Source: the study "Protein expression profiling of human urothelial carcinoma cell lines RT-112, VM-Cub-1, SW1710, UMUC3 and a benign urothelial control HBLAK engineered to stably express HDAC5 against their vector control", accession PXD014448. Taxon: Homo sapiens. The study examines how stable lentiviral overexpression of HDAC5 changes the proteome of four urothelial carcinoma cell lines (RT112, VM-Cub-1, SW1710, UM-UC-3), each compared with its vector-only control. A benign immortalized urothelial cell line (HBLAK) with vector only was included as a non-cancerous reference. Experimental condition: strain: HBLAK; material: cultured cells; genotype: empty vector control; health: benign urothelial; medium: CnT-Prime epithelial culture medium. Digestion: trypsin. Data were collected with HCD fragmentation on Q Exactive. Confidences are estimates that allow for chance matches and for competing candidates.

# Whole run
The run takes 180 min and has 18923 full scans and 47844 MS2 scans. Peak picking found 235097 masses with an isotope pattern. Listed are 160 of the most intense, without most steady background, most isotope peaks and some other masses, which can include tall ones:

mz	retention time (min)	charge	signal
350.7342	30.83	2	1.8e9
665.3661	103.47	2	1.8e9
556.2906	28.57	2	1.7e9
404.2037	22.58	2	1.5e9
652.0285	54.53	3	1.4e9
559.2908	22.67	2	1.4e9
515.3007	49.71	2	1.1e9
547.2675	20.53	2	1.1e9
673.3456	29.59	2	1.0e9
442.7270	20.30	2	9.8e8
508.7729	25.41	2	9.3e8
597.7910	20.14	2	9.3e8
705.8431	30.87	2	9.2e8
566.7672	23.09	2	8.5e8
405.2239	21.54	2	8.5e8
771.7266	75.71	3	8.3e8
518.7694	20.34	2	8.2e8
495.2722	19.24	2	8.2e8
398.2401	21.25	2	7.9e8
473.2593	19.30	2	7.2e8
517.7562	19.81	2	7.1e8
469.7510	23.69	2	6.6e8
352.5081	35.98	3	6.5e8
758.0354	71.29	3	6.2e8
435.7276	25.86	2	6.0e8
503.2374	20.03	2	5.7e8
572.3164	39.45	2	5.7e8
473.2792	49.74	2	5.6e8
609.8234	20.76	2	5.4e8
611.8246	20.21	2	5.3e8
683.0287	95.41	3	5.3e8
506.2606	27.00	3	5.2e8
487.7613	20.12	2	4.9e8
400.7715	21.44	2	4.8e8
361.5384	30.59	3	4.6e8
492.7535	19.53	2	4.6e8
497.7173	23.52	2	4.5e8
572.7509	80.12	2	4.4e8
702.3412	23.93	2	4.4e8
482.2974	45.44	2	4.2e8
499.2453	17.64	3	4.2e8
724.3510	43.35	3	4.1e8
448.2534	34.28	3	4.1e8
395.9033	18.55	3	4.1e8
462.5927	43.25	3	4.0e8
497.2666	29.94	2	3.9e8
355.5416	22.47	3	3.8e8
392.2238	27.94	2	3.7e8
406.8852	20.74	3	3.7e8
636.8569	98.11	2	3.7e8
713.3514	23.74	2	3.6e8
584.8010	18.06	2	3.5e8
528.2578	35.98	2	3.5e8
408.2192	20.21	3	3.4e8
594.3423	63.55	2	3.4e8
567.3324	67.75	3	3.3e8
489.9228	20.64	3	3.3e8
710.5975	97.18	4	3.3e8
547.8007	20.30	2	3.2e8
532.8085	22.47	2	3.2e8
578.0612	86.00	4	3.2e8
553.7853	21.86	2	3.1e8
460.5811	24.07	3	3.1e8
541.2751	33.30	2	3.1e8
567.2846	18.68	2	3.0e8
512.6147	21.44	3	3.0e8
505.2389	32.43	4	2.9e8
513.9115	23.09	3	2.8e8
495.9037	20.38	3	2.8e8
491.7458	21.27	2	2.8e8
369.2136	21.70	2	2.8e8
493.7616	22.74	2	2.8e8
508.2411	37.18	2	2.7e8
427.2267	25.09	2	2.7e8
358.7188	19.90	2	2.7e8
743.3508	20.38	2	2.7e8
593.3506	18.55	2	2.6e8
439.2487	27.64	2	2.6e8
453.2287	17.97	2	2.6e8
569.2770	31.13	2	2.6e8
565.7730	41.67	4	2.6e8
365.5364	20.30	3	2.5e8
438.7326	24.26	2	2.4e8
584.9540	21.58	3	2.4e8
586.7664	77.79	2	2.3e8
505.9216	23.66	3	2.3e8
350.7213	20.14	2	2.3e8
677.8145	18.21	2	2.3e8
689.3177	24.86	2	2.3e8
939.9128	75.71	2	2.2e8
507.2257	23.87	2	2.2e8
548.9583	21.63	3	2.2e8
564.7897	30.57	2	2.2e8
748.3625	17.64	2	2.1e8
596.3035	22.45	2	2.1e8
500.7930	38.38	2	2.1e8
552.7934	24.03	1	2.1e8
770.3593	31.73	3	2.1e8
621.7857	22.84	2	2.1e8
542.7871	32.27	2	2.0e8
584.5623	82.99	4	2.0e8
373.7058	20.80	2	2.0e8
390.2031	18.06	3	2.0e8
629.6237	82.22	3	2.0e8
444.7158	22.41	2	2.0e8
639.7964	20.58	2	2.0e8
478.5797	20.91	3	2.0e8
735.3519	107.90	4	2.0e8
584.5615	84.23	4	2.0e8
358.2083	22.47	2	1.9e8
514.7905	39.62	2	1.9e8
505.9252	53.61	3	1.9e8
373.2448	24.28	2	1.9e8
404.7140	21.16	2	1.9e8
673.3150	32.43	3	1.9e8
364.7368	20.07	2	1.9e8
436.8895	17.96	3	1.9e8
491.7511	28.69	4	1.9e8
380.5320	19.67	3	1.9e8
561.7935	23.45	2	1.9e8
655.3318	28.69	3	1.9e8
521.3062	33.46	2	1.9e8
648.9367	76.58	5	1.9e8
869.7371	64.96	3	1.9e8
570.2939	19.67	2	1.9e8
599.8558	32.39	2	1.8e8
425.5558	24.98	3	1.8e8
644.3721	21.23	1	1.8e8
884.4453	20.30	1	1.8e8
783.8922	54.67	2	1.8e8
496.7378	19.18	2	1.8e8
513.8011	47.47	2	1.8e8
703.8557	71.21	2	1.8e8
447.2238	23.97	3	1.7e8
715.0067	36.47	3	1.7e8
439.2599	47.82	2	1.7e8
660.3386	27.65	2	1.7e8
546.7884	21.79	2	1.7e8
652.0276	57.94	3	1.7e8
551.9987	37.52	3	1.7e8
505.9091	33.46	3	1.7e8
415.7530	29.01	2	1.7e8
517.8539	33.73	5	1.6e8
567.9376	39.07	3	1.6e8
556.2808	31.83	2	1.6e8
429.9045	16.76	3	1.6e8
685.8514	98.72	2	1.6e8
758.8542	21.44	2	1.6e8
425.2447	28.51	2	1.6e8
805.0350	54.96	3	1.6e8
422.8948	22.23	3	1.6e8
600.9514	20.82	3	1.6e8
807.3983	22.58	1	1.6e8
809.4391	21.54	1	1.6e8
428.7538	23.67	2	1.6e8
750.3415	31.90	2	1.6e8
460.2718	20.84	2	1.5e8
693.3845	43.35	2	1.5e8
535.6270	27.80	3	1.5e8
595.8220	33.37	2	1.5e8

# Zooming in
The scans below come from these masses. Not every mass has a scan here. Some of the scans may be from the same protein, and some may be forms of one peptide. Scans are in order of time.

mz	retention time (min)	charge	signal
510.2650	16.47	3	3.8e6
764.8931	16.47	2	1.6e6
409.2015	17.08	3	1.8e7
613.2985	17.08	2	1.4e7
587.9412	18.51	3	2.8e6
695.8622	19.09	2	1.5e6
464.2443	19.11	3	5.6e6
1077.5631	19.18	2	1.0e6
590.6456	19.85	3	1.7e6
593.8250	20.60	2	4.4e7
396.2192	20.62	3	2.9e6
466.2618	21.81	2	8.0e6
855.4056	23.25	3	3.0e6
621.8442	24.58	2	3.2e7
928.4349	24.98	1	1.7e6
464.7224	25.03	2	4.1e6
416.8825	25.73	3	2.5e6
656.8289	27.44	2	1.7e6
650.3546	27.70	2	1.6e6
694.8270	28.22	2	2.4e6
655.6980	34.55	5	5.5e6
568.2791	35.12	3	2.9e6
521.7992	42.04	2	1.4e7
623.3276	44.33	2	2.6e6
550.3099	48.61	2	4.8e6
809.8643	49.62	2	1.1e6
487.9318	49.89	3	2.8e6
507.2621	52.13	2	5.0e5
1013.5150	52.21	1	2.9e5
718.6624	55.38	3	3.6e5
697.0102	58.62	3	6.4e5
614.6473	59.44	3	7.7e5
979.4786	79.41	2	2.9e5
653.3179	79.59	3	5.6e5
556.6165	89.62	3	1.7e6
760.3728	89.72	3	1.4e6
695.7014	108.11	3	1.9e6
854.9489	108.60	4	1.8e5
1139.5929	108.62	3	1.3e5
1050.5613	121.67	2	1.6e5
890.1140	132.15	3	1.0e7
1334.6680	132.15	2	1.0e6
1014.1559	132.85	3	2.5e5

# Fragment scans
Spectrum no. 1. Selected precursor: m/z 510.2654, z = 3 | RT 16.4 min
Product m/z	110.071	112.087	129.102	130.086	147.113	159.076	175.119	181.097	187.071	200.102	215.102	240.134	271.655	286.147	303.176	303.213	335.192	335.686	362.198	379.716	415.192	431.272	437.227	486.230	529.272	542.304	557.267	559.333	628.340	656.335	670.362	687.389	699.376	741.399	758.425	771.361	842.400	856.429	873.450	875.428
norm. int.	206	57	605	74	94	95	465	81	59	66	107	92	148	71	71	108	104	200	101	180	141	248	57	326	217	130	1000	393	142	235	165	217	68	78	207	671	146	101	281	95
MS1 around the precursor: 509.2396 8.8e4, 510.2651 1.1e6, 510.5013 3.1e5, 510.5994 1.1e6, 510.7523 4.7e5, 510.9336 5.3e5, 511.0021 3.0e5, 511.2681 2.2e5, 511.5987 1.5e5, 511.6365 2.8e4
Peak identities:
175.12 → y1 +R
303.21 → y2 +K
431.27 → y3 +Q
559.33 → y4 +Q
687.39 → y5 +Q
758.43 → y6 +A
379.72 → y6++
873.45 → y7 +D
437.23 → y7++
286.15 → b2 +RE
415.19 → b3 +E
486.23 → b4 +A
557.27 → b5 +A
656.34 → b6 +V
771.36 → b7 +D
842.40 → b8 +A
542.30 → y4-NH3
271.66 → y4-NH3++
670.36 → y5-NH3
335.69 → y5-NH3++
741.40 → y6-NH3
856.43 → y7-NH3
529.27 → a5
628.34 → a6
159.08 → internal-DA-CO
187.07 → internal-DA
200.10 → internal-AQ
215.10 → internal-VD
112.09 → Imm-R-NH3
What it could be:
* REEAAVDAQQQKR, 99%

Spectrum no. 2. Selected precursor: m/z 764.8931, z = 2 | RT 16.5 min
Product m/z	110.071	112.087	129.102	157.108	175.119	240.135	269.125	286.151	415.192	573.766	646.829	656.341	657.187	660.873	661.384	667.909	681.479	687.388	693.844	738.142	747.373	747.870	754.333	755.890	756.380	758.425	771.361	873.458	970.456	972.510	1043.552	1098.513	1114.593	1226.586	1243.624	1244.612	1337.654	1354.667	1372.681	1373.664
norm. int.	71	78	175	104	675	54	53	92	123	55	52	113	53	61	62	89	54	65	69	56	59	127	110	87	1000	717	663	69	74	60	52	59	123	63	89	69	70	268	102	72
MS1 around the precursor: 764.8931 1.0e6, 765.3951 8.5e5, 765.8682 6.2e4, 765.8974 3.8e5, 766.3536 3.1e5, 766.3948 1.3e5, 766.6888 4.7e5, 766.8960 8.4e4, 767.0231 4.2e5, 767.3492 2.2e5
The same neutral mass as scan 1, at another charge and at about the same time. Recurring here: scan 1's b2, b3, b6, b7, y1, y5, y6 and y7.
Peak identities:
175.12 → y1 +R
687.39 → y5
758.43 → y6 +A
873.46 → y7 +D
972.51 → y8 +V
1043.55 → y9 +A
1114.59 → y10 +A
1243.62 → y11 +E
1372.68 → y12 +E
286.15 → b2 +RE
415.19 → b3 +E
656.34 → b6 +AAV
771.36 → b7 +D
970.46 → b9 +AQ
1098.51 → b10 +Q
1226.59 → b11 +Q
1354.67 → b12 +K
157.11 → y1-H2O
269.13 → b2-NH3
754.33 → b7-NH3
1337.65 → b12-NH3
755.89 → prec-H2O++
756.38 → prec-NH3++
112.09 → Imm-R-NH3
What it could be:
* REEAAVDAQQQKR, 99%

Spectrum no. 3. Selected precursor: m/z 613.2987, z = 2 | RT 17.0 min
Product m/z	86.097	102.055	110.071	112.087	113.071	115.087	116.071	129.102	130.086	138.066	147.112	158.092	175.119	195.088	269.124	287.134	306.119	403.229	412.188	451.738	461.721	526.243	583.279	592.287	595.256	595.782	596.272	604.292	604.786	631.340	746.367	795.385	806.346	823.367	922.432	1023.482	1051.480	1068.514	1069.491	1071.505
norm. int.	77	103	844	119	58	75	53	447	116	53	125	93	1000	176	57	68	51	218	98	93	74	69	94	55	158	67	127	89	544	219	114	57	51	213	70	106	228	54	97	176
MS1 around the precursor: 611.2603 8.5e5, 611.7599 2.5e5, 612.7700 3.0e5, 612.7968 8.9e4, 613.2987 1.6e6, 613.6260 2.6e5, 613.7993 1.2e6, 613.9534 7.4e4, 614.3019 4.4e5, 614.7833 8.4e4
Peak identities:
175.12 → y1 +R
403.23 → y3 +VE
631.34 → y5 +VE
746.37 → y6 +D
451.74 → y7++ +R
195.09 → b2 +HG
595.26 → b5 +ERD
823.37 → b7 +VE
412.19 → b7++
922.43 → b8 +V
461.72 → b8++
1051.48 → b9 +E
526.24 → b9++
158.09 → y1-NH3
287.13 → y2-NH3
1071.51 → y9-NH3
306.12 → b3-H2O
806.35 → b7-NH3
1023.48 → a9
604.29 → prec-H2O++
604.79 → prec-NH3++
102.06 → Imm-E
110.07 → Imm-H
112.09 → Imm-R-NH3
What it could be:
* HGERDVEVER, 99%

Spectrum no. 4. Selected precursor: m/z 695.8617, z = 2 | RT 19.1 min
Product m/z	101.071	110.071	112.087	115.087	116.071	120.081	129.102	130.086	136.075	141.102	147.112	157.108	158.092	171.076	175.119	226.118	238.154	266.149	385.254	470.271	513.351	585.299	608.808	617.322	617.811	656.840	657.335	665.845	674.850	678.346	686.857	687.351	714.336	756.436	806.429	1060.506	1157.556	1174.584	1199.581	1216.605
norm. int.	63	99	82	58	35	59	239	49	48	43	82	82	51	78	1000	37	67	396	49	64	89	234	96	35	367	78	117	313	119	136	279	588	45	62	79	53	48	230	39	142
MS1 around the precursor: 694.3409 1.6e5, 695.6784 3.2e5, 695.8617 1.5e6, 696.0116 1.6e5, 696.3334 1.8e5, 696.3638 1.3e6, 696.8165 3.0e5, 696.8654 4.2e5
Peak identities:
175.12 → y1 +R
806.43 → y6
617.81 → y10++
470.27 → b4
585.30 → b5 +D
714.34 → b6 +E
1060.51 → b9 +AFQ
1216.61 → b10 +R
608.81 → b10++
157.11 → y1-H2O
158.09 → y1-NH3
1199.58 → b10-NH3
686.86 → prec-H2O++
687.35 → prec-NH3++
101.07 → Imm-Q
112.09 → Imm-R-NH3
120.08 → Imm-F
What it could be:
* RLAEDEAFQRR, 99%

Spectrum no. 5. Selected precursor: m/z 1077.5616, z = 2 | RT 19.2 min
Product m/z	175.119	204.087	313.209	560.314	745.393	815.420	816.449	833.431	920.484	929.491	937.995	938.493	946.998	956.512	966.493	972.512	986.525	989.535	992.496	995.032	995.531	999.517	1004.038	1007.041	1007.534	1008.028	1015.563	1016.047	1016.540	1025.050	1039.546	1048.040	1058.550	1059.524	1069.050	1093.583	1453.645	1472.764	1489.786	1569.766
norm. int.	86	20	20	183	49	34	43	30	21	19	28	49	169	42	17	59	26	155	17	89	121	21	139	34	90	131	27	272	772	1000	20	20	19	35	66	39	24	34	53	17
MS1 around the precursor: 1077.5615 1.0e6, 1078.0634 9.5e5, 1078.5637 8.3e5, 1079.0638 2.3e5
Peak identities:
175.12 → y1 +R
560.31 → y5
956.51 → y9
999.52 → y17++
313.21 → b2 +RR
1069.05 → prec-NH3++
What it could be:
* RRQEQIQAM(cam)PLADSQAVR, 20%
* (cam)-RRQEQIQAMPLADSQAVR, 15%

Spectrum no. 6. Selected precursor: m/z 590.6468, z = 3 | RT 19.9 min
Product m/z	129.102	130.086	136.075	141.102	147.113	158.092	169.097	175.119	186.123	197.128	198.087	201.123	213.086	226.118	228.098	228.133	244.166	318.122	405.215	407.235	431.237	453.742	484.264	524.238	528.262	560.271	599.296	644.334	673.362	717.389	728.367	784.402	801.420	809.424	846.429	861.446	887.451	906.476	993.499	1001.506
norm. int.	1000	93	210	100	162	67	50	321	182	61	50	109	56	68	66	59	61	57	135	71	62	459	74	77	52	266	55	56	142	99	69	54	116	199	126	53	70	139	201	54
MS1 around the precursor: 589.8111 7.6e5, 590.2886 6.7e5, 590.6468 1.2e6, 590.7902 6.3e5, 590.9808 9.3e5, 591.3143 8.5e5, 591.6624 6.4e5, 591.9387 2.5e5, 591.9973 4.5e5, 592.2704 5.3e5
Peak identities:
175.12 → y1 +R
431.24 → y3 +QQ
673.36 → y5 +LE
801.42 → y6 +Q
728.37 → b5
158.09 → y1-NH3
What it could be:
* (cam)-RKQEELQQLEQQR, 50%
* RK(cam)QEELQQLEQQR, 15%

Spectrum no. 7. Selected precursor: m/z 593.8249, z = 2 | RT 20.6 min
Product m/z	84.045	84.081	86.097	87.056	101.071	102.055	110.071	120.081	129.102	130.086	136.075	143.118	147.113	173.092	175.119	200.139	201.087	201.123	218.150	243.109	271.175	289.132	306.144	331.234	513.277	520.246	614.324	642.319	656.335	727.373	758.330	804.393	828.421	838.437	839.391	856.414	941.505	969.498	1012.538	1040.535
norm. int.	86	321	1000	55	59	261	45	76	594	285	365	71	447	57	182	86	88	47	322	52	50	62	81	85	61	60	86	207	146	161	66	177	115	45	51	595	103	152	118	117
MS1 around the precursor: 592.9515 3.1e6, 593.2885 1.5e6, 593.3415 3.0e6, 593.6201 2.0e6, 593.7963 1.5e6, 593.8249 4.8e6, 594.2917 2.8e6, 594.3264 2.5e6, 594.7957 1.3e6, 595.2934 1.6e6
Peak identities:
147.11 → y1 +K
218.15 → y2 +A
331.23 → y3 +L
656.34 → b5
727.37 → b6 +A
856.41 → b7 +E
969.50 → b8 +L
1040.54 → b9 +A
129.10 → y1-H2O
130.09 → y1-NH3
200.14 → y2-H2O
201.12 → y2-NH3
1012.54 → y9-H2O
839.39 → b7-NH3
828.42 → a7
941.51 → a8
173.09 → internal-EA-CO
201.09 → internal-EA
84.05 → Imm-E-H2O
84.08 → Imm-K-NH3
86.10 → Imm-L/I
101.07 → Imm-Q
102.06 → Imm-E
What it could be:
* RQELEAELAK, 99%

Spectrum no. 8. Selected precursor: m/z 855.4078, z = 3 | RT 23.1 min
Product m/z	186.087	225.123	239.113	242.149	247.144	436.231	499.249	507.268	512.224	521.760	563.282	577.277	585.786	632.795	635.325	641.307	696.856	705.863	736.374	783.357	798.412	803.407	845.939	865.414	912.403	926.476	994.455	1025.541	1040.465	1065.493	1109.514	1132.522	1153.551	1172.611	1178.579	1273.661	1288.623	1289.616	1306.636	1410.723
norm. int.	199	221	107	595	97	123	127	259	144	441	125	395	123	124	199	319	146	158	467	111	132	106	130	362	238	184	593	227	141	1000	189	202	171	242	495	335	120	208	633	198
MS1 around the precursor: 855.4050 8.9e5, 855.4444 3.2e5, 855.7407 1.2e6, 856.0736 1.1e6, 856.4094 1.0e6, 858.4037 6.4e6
Peak identities:
507.27 → y4
635.33 → y5 +Q
736.37 → y6 +T
865.41 → y7 +E
994.46 → y8 +E
1065.49 → y9 +A
1178.58 → y10 +L
1306.64 → y11 +Q
242.15 → b2 +LQ
1288.62 → y11-H2O
1289.62 → y11-NH3
225.12 → b2-NH3
186.09 → internal-QG
What it could be:
* LQEDKEQM(cam)AQQLAEETQGFQR, 25%
* LQEDK(cam)EQMAQQLAEETQGFQR, 10%

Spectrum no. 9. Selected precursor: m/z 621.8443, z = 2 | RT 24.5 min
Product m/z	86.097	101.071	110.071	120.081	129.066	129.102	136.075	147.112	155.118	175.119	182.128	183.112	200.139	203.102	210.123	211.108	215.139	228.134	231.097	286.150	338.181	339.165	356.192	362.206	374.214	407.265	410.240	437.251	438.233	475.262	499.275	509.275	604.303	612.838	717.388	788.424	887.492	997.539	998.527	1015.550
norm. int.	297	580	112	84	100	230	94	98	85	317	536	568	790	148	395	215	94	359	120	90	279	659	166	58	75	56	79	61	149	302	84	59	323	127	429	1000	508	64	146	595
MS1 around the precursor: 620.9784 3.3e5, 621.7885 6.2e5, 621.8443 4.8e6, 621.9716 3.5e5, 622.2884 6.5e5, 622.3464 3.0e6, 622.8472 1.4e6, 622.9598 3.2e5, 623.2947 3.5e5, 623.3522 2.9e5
Peak identities:
175.12 → y1 +R
374.21 → y3 +AQ
475.26 → y4 +T
604.30 → y5 +E
717.39 → y6 +L
788.42 → y7 +A
887.49 → y8 +V
1015.55 → y9 +Q
228.13 → b2 +QV
356.19 → b3 +Q
286.15 → y2-NH3
997.54 → y9-H2O
998.53 → y9-NH3
499.28 → y9-H2O++
210.12 → b2-H2O
211.11 → b2-NH3
338.18 → b3-H2O
339.17 → b3-NH3
437.25 → b4-H2O
438.23 → b4-NH3
509.28 → b5-NH3
101.07 → a1
200.14 → a2
612.84 → prec-H2O++
203.10 → internal-ET-CO
231.10 → internal-ET
86.10 → Imm-L/I
What it could be:
* QVQVALETAQR, 99%

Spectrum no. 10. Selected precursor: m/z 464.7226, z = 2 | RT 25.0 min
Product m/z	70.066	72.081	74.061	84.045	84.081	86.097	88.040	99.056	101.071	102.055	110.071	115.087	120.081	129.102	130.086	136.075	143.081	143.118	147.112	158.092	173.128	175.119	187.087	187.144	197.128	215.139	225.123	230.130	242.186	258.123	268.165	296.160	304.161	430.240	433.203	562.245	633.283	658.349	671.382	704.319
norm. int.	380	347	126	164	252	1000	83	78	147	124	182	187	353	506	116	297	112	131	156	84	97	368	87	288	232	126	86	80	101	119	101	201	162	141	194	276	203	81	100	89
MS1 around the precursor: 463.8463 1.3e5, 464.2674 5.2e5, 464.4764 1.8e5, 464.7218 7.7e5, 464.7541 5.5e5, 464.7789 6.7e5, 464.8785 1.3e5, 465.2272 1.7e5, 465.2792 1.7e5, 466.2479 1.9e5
Peak identities:
175.12 → y1 +R
304.16 → y2 +E
433.20 → y3 +E
562.25 → y4 +E
633.28 → y5 +A
704.32 → y6 +A
225.12 → b2 +(pyro)-QL
296.16 → b3 +A
158.09 → y1-NH3
84.05 → a1
197.13 → a2
268.17 → a3
86.10 → Imm-L/I
101.07 → Imm-Q
102.06 → Imm-E
What it could be:
* (pyro)-QLAAEEER, 99%

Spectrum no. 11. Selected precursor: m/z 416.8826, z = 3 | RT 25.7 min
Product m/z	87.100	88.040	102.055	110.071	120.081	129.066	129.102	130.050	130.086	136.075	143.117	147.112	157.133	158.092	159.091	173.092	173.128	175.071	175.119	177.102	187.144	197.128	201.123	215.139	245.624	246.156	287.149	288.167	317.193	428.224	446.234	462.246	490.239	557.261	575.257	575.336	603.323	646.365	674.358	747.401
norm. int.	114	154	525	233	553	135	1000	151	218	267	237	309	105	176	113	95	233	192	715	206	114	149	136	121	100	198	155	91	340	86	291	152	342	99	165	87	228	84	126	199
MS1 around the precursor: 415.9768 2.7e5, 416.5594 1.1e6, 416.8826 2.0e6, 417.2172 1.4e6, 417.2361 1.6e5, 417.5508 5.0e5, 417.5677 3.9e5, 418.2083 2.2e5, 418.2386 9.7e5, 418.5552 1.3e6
Peak identities:
175.12 → y1 +R
246.16 → y2 +A
317.19 → y3 +A
446.23 → y4 +E
490.24 → b3 +(cam)-FRE
245.62 → b3++
603.32 → b4 +L
674.36 → b5 +A
158.09 → y1-NH3
428.22 → y4-H2O
557.26 → y5-H2O
177.10 → a1
462.25 → a3
646.37 → a5
102.06 → Imm-E
120.08 → Imm-F
What it could be:
* (cam)-FRELAEEAAR, 65%
* FRE(cam)LAEEAAR, 5%

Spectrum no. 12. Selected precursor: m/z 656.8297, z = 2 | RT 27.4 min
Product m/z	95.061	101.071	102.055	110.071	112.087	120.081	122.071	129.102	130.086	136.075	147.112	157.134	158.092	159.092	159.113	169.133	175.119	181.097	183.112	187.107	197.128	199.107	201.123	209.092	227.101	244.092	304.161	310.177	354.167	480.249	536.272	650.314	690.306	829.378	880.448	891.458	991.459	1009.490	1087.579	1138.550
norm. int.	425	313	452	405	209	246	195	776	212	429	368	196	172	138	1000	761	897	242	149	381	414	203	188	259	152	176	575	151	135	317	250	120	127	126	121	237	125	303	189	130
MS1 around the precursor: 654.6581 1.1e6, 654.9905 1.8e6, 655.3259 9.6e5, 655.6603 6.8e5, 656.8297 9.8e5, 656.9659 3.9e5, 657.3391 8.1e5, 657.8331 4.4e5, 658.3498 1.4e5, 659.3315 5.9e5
Peak identities: none
What it could be: unassigned

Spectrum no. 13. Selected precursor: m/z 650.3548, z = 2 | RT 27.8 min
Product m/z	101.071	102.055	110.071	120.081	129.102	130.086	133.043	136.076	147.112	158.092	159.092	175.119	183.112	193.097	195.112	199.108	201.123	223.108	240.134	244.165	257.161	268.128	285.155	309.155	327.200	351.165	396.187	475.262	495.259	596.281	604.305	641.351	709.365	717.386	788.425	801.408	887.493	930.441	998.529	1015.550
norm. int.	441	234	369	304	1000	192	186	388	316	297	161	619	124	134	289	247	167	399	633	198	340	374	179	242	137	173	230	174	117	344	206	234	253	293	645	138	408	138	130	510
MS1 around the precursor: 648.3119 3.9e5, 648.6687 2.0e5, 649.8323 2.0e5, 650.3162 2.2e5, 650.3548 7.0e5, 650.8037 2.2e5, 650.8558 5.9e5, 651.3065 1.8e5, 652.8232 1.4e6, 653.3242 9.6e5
Peak identities: none
What it could be: not identified

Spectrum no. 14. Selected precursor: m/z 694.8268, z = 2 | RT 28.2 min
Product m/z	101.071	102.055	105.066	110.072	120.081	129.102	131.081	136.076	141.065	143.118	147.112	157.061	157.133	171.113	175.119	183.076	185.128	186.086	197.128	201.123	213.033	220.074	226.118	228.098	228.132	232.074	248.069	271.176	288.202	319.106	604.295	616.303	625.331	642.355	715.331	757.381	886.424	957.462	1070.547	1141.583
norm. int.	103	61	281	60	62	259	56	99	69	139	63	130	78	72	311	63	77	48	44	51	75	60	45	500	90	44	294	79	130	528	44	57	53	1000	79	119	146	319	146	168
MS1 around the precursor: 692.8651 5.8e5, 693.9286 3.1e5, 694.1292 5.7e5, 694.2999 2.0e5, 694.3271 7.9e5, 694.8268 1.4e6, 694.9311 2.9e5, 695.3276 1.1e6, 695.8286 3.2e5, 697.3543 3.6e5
Peak identities:
175.12 → y1 +R
288.20 → y2 +L
642.36 → y5 +PQE
757.38 → y6 +D
886.42 → y7 +E
957.46 → y8 +A
1070.55 → y9 +L
1141.58 → y10 +A
248.07 → b2 +SC(cam)
319.11 → b3 +A
271.18 → y2-NH3
625.33 → y5-NH3
220.07 → a2
157.13 → internal-AL-CO
185.13 → internal-AL
226.12 → internal-PQ
232.07 → internal-C(cam)A
101.07 → Imm-Q
102.06 → Imm-E
What it could be:
* SC(cam)ALAEDPQELR, 99%

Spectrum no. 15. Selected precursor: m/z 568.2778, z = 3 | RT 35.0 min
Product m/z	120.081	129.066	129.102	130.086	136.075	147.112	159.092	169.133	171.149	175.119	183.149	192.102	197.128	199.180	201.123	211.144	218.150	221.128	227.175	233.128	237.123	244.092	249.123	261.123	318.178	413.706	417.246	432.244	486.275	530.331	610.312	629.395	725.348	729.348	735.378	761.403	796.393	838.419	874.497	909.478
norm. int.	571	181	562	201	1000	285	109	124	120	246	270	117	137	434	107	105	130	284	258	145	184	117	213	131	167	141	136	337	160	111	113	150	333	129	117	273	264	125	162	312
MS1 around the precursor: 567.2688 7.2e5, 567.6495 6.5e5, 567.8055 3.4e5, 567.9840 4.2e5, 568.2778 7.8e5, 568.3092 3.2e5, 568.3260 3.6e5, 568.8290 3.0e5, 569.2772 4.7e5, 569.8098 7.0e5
Peak identities:
147.11 → y1 +K
610.31 → y4 +C(cam)FR
838.42 → y6 +ID
129.07 → b2 +AG
129.10 → y1-H2O
130.09 → y1-NH3
120.08 → Imm-F
136.08 → Imm-Y
What it could be:
* AGQTTYSGVIDC(cam)FRK, 90%

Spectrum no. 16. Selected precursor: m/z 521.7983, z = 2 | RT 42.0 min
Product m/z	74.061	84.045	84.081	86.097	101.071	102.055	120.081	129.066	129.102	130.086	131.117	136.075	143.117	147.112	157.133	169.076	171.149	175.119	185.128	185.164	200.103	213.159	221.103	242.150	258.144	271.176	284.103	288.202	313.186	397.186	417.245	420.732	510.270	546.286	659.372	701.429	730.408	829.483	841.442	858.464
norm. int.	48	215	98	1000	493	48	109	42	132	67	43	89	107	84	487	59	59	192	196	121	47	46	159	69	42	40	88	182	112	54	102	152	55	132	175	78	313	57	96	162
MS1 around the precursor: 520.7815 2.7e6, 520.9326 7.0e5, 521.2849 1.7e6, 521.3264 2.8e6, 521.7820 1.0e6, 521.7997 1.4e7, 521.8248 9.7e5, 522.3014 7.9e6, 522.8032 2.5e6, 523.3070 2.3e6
Peak identities:
175.12 → y1 +R
288.20 → y2 +L
417.25 → y3 +E
546.29 → y4 +E
659.37 → y5 +L
730.41 → y6 +A
858.46 → y7 +Q
185.13 → b2 +AL
313.19 → b3 +Q
271.18 → y2-NH3
841.44 → y7-NH3
420.73 → y7-H2O++
157.13 → a2
200.10 → internal-QA
242.15 → internal-LQ
84.05 → Imm-E-H2O
86.10 → Imm-L/I
101.07 → Imm-Q
102.06 → Imm-E
What it could be:
* ALQALEELR, 99%

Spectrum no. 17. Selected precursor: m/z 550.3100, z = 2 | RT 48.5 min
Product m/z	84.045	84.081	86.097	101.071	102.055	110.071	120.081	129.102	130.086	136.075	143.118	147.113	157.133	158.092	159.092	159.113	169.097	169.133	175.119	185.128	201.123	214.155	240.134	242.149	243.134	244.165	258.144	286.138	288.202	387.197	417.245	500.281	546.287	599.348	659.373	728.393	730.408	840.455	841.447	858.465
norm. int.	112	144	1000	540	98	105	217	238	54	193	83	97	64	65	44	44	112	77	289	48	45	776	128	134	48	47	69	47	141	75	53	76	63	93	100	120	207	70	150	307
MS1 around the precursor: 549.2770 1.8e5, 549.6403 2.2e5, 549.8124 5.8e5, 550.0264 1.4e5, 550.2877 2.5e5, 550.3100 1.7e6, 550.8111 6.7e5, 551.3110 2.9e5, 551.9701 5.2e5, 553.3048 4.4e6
Compared with scan 16, the neutral mass is about 57.02 Da heavier. Shared peaks include that scan's y1, y2, y3, y4, y5, y6 and y7. Moved by the same mass: that scan's b2 to 242.15.
Peak identities:
175.12 → y1 +R
288.20 → y2 +L
417.25 → y3 +E
546.29 → y4 +E
659.37 → y5 +L
730.41 → y6 +A
858.47 → y7 +Q
242.15 → b2 +(cam)-AL
158.09 → y1-NH3
840.46 → y7-H2O
841.45 → y7-NH3
101.07 → a1
214.16 → a2
157.13 → internal-AL-CO
185.13 → internal-AL
243.13 → internal-LE
84.05 → Imm-E-H2O
86.10 → Imm-L/I
102.06 → Imm-E
What it could be:
* (cam)-ALQALEELR, 65%

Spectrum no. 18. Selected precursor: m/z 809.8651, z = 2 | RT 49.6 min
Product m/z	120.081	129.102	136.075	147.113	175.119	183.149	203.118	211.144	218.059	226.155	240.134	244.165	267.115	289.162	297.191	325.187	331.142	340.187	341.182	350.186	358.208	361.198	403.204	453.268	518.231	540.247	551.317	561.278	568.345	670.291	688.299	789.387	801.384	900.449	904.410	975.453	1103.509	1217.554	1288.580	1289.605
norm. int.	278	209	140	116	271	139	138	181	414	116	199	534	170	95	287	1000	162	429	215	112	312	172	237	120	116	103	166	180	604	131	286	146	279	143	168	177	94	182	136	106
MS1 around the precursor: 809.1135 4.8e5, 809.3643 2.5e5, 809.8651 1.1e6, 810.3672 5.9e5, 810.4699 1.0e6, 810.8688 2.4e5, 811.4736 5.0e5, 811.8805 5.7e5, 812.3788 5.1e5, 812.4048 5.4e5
Peak identities:
175.12 → y1 +R
361.20 → y2 +W
561.28 → y4 +AE
789.39 → y6 +LD
904.41 → y7 +D
975.45 → y8 +A
1103.51 → y9 +Q
1217.55 → y10 +N
1288.58 → y11 +A
218.06 → b2 +GC(cam)
331.14 → b3 +L
What it could be:
* GC(cam)LANQADLDAEWR, 99%

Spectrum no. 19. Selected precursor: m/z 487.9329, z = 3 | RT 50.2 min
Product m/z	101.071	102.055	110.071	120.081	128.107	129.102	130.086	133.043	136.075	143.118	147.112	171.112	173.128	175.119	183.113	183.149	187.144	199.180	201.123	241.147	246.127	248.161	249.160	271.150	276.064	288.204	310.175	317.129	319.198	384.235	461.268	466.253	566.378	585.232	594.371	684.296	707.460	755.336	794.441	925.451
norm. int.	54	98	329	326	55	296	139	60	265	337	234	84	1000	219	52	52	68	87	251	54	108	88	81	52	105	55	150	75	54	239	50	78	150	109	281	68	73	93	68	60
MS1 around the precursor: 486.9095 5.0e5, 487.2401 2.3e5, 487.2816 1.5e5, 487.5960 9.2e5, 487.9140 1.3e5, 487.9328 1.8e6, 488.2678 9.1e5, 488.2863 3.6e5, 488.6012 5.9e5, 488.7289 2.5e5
Peak identities:
147.11 → y1 +K
310.18 → y2 +Y
585.23 → y4 +C(cam)D
684.30 → y5 +V
755.34 → y6 +A
271.15 → b2 +(cam)-GR
384.24 → b3 +L
241.15 → b4++ +P
594.37 → b5 +L
707.46 → b6 +L
129.10 → y1-H2O
130.09 → y1-NH3
566.38 → a5
133.04 → Imm-C(cam)
136.08 → Imm-Y
What it could be:
* (cam)-GRLPLLAVC(cam)DYK, 70%

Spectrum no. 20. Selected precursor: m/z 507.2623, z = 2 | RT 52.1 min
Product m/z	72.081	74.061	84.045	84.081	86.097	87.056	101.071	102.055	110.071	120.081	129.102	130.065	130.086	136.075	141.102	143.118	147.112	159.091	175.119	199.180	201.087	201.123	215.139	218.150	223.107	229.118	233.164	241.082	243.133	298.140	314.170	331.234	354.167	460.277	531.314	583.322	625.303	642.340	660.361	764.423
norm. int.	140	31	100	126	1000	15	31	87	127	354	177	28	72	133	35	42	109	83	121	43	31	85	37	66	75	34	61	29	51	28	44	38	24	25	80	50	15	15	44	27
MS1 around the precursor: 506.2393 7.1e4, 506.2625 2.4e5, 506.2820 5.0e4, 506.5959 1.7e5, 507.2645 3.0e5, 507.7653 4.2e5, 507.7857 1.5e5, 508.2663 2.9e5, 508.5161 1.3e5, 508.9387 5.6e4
Relative to scan 7, the neutral mass is about 173.13 Da lighter. Recurring here: that scan's y1, y2 and y3.
Peak identities:
147.11 → y1 +K
218.15 → y2 +A
331.23 → y3 +L
460.28 → y4 +E
531.31 → y5 +A
660.36 → y6 +E
241.08 → b2 +(pyro)-QE
354.17 → b3 +L
129.10 → y1-H2O
130.09 → y1-NH3
201.12 → y2-NH3
642.34 → y6-H2O
84.05 → a1
201.09 → internal-EA
215.14 → internal-EL-CO
243.13 → internal-EL
314.17 → internal-LEA
84.08 → Imm-K-NH3
86.10 → Imm-L/I
101.07 → Imm-Q
102.06 → Imm-E
What it could be:
* (pyro)-QELEAELAK, 99%

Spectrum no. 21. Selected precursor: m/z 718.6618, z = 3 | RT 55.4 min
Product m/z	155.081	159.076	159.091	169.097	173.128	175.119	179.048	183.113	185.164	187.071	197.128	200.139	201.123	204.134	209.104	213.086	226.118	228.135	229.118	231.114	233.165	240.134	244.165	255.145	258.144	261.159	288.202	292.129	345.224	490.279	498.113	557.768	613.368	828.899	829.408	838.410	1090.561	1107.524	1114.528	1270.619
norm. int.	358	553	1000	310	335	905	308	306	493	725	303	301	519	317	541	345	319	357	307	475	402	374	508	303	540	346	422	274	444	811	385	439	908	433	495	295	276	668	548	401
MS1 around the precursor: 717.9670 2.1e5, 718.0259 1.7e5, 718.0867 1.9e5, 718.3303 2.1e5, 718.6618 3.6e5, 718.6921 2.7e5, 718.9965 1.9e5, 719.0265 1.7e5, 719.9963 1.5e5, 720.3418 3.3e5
Peak identities:
175.12 → y1 +R
288.20 → y2 +L
345.22 → y3 +G
1114.53 → y9
557.77 → y9++
187.07 → b2 +DA
159.08 → a2
226.12 → internal-GPA
240.13 → internal-PAA
What it could be:
* DALDGPAAEAEPEH(cam)SFDGLR, 35%

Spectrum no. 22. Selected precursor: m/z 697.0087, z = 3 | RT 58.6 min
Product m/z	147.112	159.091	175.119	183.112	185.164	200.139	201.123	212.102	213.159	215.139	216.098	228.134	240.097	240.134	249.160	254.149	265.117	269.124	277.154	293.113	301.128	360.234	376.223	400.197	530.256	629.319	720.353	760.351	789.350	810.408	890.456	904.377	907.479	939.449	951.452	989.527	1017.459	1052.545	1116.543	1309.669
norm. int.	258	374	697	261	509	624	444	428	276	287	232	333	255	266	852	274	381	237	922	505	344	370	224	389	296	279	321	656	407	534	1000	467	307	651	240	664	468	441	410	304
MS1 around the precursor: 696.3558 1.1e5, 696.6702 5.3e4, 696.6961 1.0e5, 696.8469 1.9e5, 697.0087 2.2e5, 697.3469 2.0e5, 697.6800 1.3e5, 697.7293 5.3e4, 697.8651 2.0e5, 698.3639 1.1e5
Peak identities:
175.12 → y1 +R
360.23 → y3 +KG
810.41 → y7
939.45 → y8 +E
1052.55 → y9 +I
1309.67 → y12 +GTV
What it could be:
* ADPNGPVEGTVIESFTDKGR, 90%

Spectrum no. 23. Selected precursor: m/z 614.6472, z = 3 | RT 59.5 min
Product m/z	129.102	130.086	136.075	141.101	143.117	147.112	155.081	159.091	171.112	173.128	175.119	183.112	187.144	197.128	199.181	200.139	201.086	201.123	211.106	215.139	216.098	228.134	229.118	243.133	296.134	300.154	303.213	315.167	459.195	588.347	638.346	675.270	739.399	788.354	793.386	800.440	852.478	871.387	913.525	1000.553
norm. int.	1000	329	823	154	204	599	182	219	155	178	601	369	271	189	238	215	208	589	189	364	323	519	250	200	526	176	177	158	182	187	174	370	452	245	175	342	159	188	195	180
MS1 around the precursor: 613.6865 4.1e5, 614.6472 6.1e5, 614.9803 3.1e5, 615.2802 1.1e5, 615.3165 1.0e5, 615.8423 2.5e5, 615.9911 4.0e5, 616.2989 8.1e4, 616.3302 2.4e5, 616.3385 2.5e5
Peak identities:
147.11 → y1 +K
638.35 → y5
739.40 → y6 +T
852.48 → y7 +L
296.13 → b2 +(cam)-TH
459.20 → b3 +Y
675.27 → b5 +SE
788.35 → b6 +L
129.10 → y1-H2O
130.09 → y1-NH3
871.39 → b7-H2O
136.08 → Imm-Y
What it could be:
* (cam)-THYSELTTLTSQYIK, 45%
* TH(cam)YSELTTLTSQYIK, 25%

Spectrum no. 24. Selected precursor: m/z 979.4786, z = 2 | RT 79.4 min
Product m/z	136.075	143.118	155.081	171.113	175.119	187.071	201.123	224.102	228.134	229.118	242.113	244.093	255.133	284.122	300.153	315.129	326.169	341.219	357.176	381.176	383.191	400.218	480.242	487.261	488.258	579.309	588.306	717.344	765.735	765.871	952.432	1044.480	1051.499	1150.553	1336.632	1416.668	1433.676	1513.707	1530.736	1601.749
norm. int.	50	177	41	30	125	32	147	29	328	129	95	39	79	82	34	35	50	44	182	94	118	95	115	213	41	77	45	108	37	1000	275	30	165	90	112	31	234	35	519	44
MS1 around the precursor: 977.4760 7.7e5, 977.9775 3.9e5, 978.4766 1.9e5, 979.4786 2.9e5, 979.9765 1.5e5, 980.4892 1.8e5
Peak identities:
175.12 → y1 +R
487.26 → y4 +PQS
588.31 → y5 +T
952.43 → y8 +GC(cam)F
1051.50 → y9 +V
1150.55 → y10 +V
1336.63 → y12 +GE
1433.68 → y13 +P
717.34 → y13++
1530.74 → y14 +P
765.87 → y14++
229.12 → b2 +DL
300.15 → b3 +A
357.18 → b4 +G
1416.67 → y13-NH3
1513.71 → y14-NH3
201.12 → a2
155.08 → internal-PG
187.07 → internal-GE
284.12 → internal-PGE
381.18 → internal-PPGE
383.19 → internal-PGEV
480.24 → internal-PPGEV
579.31 → internal-PPGEVV
What it could be:
* DLAGAPPGEVVGC(cam)FTPQSR, 99%

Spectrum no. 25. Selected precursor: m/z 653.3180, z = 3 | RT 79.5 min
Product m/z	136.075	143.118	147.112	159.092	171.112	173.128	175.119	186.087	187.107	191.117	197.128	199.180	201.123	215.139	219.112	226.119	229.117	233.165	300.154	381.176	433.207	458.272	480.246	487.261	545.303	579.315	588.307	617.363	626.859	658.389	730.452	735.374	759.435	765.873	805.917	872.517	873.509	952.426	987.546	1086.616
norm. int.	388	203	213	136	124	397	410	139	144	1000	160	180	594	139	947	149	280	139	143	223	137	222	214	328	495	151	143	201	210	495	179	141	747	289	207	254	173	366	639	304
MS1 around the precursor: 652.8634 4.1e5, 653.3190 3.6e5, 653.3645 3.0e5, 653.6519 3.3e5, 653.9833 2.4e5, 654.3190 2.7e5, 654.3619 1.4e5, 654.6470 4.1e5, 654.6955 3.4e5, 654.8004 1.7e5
The same neutral mass as scan 24, in a different charge state and at about the same time. Shared peaks include that scan's b2, b3, y1, y4, y5, y8 and y14++.
Peak identities:
175.12 → y1 +R
487.26 → y4 +PQS
588.31 → y5 +T
735.37 → y6 +F
952.43 → y8 +GC(cam)
765.87 → y14++
229.12 → b2 +DL
300.15 → b3 +A
201.12 → a2
226.12 → internal-GAP
381.18 → internal-PPGE
480.25 → internal-PPGEV
579.32 → internal-PPGEVV
What it could be:
* DLAGAPPGEVVGC(cam)FTPQSR, 90%

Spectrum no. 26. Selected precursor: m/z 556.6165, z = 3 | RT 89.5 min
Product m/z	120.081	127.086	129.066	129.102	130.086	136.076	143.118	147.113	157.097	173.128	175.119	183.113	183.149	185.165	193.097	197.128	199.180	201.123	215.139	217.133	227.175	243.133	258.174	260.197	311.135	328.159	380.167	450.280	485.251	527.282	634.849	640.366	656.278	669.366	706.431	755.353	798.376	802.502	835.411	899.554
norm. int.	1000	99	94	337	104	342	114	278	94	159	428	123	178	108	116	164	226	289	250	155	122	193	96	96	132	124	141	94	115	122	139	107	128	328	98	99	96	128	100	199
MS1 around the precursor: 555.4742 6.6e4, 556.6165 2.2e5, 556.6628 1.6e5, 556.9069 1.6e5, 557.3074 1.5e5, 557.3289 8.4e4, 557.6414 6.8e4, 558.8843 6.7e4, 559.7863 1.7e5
Peak identities:
175.12 → y1 +R
485.25 → y3 +FY
669.37 → y5 +IA
380.17 → b3 +NQH
656.28 → b5 +FE
755.35 → b6 +V
120.08 → Imm-F
136.08 → Imm-Y
What it could be:
* NQHFEVPFIAFYR, 99%

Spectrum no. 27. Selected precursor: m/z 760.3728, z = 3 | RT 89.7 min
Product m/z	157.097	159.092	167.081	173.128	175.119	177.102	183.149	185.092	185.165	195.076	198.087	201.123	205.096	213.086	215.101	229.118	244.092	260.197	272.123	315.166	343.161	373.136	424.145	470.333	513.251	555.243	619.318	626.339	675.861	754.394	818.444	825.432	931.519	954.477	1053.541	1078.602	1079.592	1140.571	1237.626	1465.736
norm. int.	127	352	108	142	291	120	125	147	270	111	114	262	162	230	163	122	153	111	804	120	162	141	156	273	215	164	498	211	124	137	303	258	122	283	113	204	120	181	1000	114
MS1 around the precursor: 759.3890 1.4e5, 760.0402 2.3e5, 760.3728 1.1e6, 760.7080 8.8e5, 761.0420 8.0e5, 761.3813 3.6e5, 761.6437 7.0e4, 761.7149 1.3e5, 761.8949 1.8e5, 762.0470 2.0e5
Peak identities:
175.12 → y1 +R
513.25 → y4 +GSH(cam)
626.34 → y5 +L
754.39 → y6 +Q
825.43 → y7 +A
954.48 → y8 +E
1053.54 → y9 +V
1140.57 → y10 +S
1237.63 → y11 +P
619.32 → y11++
675.86 → y12++ +L
1465.74 → y13 +D
215.10 → b2 +VD
272.12 → b3 +G
343.16 → b4 +A
315.17 → a4
157.10 → internal-GV
167.08 → internal-PS-H2O
185.09 → internal-PS
201.12 → internal-DL-CO
229.12 → internal-DL
244.09 → internal-DGA
373.14 → internal-DGAE
159.09 → Imm-W
What it could be:
* VDGAEWGVDLPSVEAQLGSH(cam)R, 70%

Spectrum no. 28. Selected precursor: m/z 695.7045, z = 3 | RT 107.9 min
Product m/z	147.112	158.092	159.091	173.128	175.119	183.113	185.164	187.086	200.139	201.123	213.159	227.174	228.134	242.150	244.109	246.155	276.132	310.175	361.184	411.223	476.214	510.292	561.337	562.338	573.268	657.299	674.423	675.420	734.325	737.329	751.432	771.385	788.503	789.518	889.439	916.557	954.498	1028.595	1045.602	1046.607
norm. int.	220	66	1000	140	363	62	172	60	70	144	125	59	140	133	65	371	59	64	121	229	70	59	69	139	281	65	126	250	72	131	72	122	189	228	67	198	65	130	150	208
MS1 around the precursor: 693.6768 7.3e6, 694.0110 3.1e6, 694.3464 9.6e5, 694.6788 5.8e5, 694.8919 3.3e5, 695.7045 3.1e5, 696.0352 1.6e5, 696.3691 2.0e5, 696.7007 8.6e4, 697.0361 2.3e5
Peak identities:
147.11 → y1 +K
310.18 → y2 +Y
411.22 → y3 +T
510.29 → y4 +V
751.43 → y6 +QL
573.27 → b5
What it could be:
* QYIN(-nh3)AIKDYELQLVTYK, 15%
* Q(-nh3)YINAIKDYELQLVTYK, 15%

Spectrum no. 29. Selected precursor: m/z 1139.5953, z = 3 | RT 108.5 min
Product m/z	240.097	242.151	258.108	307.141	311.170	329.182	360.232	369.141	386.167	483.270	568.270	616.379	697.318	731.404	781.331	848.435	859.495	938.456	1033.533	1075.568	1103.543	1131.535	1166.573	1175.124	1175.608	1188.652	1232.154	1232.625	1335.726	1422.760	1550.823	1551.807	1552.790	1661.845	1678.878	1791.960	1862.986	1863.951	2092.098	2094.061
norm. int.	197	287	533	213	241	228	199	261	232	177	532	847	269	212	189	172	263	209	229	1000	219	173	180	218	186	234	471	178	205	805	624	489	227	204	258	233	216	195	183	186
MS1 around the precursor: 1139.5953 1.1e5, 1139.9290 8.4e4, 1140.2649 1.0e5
Peak identities:
616.38 → y5
731.40 → y6 +D
859.50 → y7 +K
1075.57 → y9 +SE
1188.65 → y10 +L
1335.73 → y11 +F
1422.76 → y12 +S
1550.82 → y13 +Q
1678.88 → y14 +Q
1791.96 → y15 +L
1862.99 → y16 +A
2092.10 → y18 +TQ
329.18 → b3 +QTV
1661.85 → y14-NH3
311.17 → b3-H2O
568.27 → b5-NH3
697.32 → b6-NH3
938.46 → b8-NH3
240.10 → internal-QE-H2O
242.15 → internal-QL
258.11 → internal-QE
386.17 → internal-QQE
What it could be:
* QTVQQEQLLQETQALQQSFLSEKDSLLQR, 99%

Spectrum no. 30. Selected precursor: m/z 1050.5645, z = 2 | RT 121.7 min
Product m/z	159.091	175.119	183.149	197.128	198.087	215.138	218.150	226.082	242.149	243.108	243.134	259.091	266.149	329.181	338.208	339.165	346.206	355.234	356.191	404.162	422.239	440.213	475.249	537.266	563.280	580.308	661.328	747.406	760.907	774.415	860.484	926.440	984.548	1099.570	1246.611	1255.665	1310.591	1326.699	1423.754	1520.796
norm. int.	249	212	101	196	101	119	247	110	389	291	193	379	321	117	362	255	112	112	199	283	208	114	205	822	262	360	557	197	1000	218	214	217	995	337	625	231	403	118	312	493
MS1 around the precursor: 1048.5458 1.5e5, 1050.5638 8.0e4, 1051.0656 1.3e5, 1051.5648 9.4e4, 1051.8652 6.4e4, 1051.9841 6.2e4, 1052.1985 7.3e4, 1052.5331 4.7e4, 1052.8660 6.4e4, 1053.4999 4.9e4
Peak identities:
218.15 → y2 +AK
346.21 → y3 +Q
475.25 → y4 +E
661.33 → y5 +W
984.55 → y8 +PII
1099.57 → y9 +D
1255.67 → y11 +GV
1423.75 → y13 +PA
1520.80 → y14 +P
760.91 → y14++
338.21 → b3 +(pyro)-QLL
580.31 → b5 +QN
774.42 → b7 +PP
1326.70 → b13
329.18 → y3-NH3
563.28 → b5-NH3
197.13 → a2
242.15 → internal-LQ
243.11 → internal-QN
266.15 → internal-PPA
355.23 → internal-LLQ
356.19 → internal-LQN
422.24 → internal-PPAGV
440.21 → internal-PAGVD
537.27 → internal-PPAGVD
159.09 → Imm-W
What it could be:
* (pyro)-QLLQNPPAGVDPIIWEQAK, 99%

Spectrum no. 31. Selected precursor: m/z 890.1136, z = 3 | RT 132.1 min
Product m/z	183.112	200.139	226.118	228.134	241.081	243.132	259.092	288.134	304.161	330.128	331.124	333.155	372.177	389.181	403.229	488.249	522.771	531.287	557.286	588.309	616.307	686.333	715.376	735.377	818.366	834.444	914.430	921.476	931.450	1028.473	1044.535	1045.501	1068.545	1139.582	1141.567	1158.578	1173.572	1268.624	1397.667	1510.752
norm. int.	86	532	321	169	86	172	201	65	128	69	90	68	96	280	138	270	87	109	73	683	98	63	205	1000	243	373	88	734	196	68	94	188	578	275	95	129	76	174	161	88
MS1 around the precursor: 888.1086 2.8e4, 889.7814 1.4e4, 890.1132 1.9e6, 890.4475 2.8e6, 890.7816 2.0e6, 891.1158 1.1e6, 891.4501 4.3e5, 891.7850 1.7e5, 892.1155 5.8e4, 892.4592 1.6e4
Peak identities:
304.16 → y2 +ER
403.23 → y3 +V
531.29 → y4 +Q
588.31 → y5 +G
735.38 → y6 +F
834.44 → y7 +V
921.48 → y8 +S
1068.55 → y9 +F
1139.58 → y10 +A
1268.62 → y11 +E
1397.67 → y12 +E
1510.75 → y13 +L
228.13 → b2 +NL
616.31 → b5 +PQY
715.38 → b6 +V
1045.50 → b9 +SNE
1158.58 → b10 +L
1028.47 → b9-NH3
200.14 → a2
226.12 → internal-PQ
241.08 → internal-EE-H2O
243.13 → internal-EL
259.09 → internal-EE
330.13 → internal-EEA
331.12 → internal-SNE
333.16 → internal-FGQ
372.18 → internal-LEE
389.18 → internal-PQY
488.25 → internal-PQYV
What it could be:
* NLPQYVSNELLEEAFSVFGQVER, 98%

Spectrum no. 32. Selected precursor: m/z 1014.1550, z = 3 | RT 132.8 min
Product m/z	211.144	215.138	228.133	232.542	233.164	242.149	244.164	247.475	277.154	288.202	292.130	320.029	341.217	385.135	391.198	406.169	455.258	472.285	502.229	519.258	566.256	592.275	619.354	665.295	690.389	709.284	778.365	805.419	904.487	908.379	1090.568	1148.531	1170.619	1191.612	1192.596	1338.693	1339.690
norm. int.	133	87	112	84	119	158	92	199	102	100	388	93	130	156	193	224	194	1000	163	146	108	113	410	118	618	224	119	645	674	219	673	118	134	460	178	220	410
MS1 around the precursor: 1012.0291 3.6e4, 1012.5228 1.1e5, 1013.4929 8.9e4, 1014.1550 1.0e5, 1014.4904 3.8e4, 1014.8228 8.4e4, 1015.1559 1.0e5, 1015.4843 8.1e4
Peak identities:
472.29 → y4
619.35 → y5 +F
690.39 → y6 +A
805.42 → y7 +D
904.49 → y8 +V
1090.57 → y9 +W
1191.61 → y10 +T
1338.69 → y11 +F
292.13 → b2 +YQ
406.17 → b3 +N
519.26 → b4 +L
455.26 → y4-NH3
228.13 → y4-NH3++
502.23 → b4-NH3
665.30 → b5-NH3
778.37 → b6-NH3
211.14 → internal-IP
277.15 → internal-LY
391.20 → internal-NLY
709.28 → internal-PSDFFD
What it could be:
* YQNLYIPSDFFDAQFTWVDAFPLSR, 90%

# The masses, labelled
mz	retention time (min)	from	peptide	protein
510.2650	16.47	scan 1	REEAAVDAQQQKR	PLEC
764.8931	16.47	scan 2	REEAAVDAQQQKR	PLEC
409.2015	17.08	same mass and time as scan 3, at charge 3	HGERDVEVER	PLEC
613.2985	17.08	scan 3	HGERDVEVER	PLEC
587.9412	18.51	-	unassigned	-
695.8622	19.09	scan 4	RLAEDEAFQRR	PLEC
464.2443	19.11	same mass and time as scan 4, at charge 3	RLAEDEAFQRR	PLEC
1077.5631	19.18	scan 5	RRQEQIQAM(cam)PLADSQAVR (only a guess)	PLEC, if the peptide is right
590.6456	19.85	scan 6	(cam)-RKQEELQQLEQQR (uncertain)	PLEC, if the peptide is right
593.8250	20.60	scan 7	RQELEAELAK	PLEC
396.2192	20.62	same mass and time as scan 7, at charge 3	RQELEAELAK	PLEC
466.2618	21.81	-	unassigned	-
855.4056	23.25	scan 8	LQEDKEQM(cam)AQQLAEETQGFQR (only a guess)	PLEC, if the peptide is right
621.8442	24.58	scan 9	QVQVALETAQR	PLEC
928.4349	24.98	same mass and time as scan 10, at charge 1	(pyro)-QLAAEEER	PLEC
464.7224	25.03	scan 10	(pyro)-QLAAEEER	PLEC
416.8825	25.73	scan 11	(cam)-FRELAEEAAR (uncertain)	PLEC, if the peptide is right
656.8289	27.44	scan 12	unassigned	-
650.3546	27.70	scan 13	unassigned	-
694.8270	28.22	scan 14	SC(cam)ALAEDPQELR	CCAR1
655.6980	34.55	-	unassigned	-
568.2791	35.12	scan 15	AGQTTYSGVIDC(cam)FRK	SLC25A13 (or a close relative)
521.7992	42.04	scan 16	ALQALEELR	PLEC
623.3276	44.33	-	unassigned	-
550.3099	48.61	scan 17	(cam)-ALQALEELR (uncertain)	PLEC, if the peptide is right
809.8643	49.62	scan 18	GC(cam)LANQADLDAEWR	GPC1
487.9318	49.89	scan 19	(cam)-GRLPLLAVC(cam)DYK (uncertain)	PLEC, if the peptide is right
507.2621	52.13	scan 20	(pyro)-QELEAELAK	PLEC
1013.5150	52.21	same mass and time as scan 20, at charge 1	(pyro)-QELEAELAK	PLEC
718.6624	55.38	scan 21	DALDGPAAEAEPEH(cam)SFDGLR (only a guess)	PLEC, if the peptide is right
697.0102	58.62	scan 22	ADPNGPVEGTVIESFTDKGR	MTIF2
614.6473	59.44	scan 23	(cam)-THYSELTTLTSQYIK (only a guess)	PLEC, if the peptide is right
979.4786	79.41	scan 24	DLAGAPPGEVVGC(cam)FTPQSR	PKP3
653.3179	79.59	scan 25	DLAGAPPGEVVGC(cam)FTPQSR	PKP3
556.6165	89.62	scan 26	NQHFEVPFIAFYR	SUPT6H
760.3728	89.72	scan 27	VDGAEWGVDLPSVEAQLGSH(cam)R (uncertain)	PLEC, if the peptide is right
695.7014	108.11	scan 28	QYIN(-nh3)AIKDYELQLVTYK (only a guess)	PLEC, if the peptide is right
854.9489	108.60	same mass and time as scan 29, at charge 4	QTVQQEQLLQETQALQQSFLSEKDSLLQR	PLEC
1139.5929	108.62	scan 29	QTVQQEQLLQETQALQQSFLSEKDSLLQR	PLEC
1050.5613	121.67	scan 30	(pyro)-QLLQNPPAGVDPIIWEQAK	NUP54
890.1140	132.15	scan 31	NLPQYVSNELLEEAFSVFGQVER	NONO
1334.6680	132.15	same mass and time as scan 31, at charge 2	NLPQYVSNELLEEAFSVFGQVER	NONO
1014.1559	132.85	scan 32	YQNLYIPSDFFDAQFTWVDAFPLSR	CCAR1

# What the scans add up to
- Scans 1, 2, 3, 4, 7, 9, 10, 16, 20 and 29: 9 peptides of Plectin (PLEC, Q15149). These scans cover residues 1304-1313, 1541-1553, 1671-1679, 1699-1709, 1887-1896, 2005-2015, 2111-2118 and 2614-2642 of its 4684 residues. Scans 5, 6, 8, 11, 17, 19, 21, 23, 27 and 28 may belong here too.
- Scans 14 and 32: 2 peptides of Cell division cycle and apoptosis regulator protein 1 (CCAR1, Q8IX12). These scans cover residues 385-409 and 464-475 of its 1150 residues.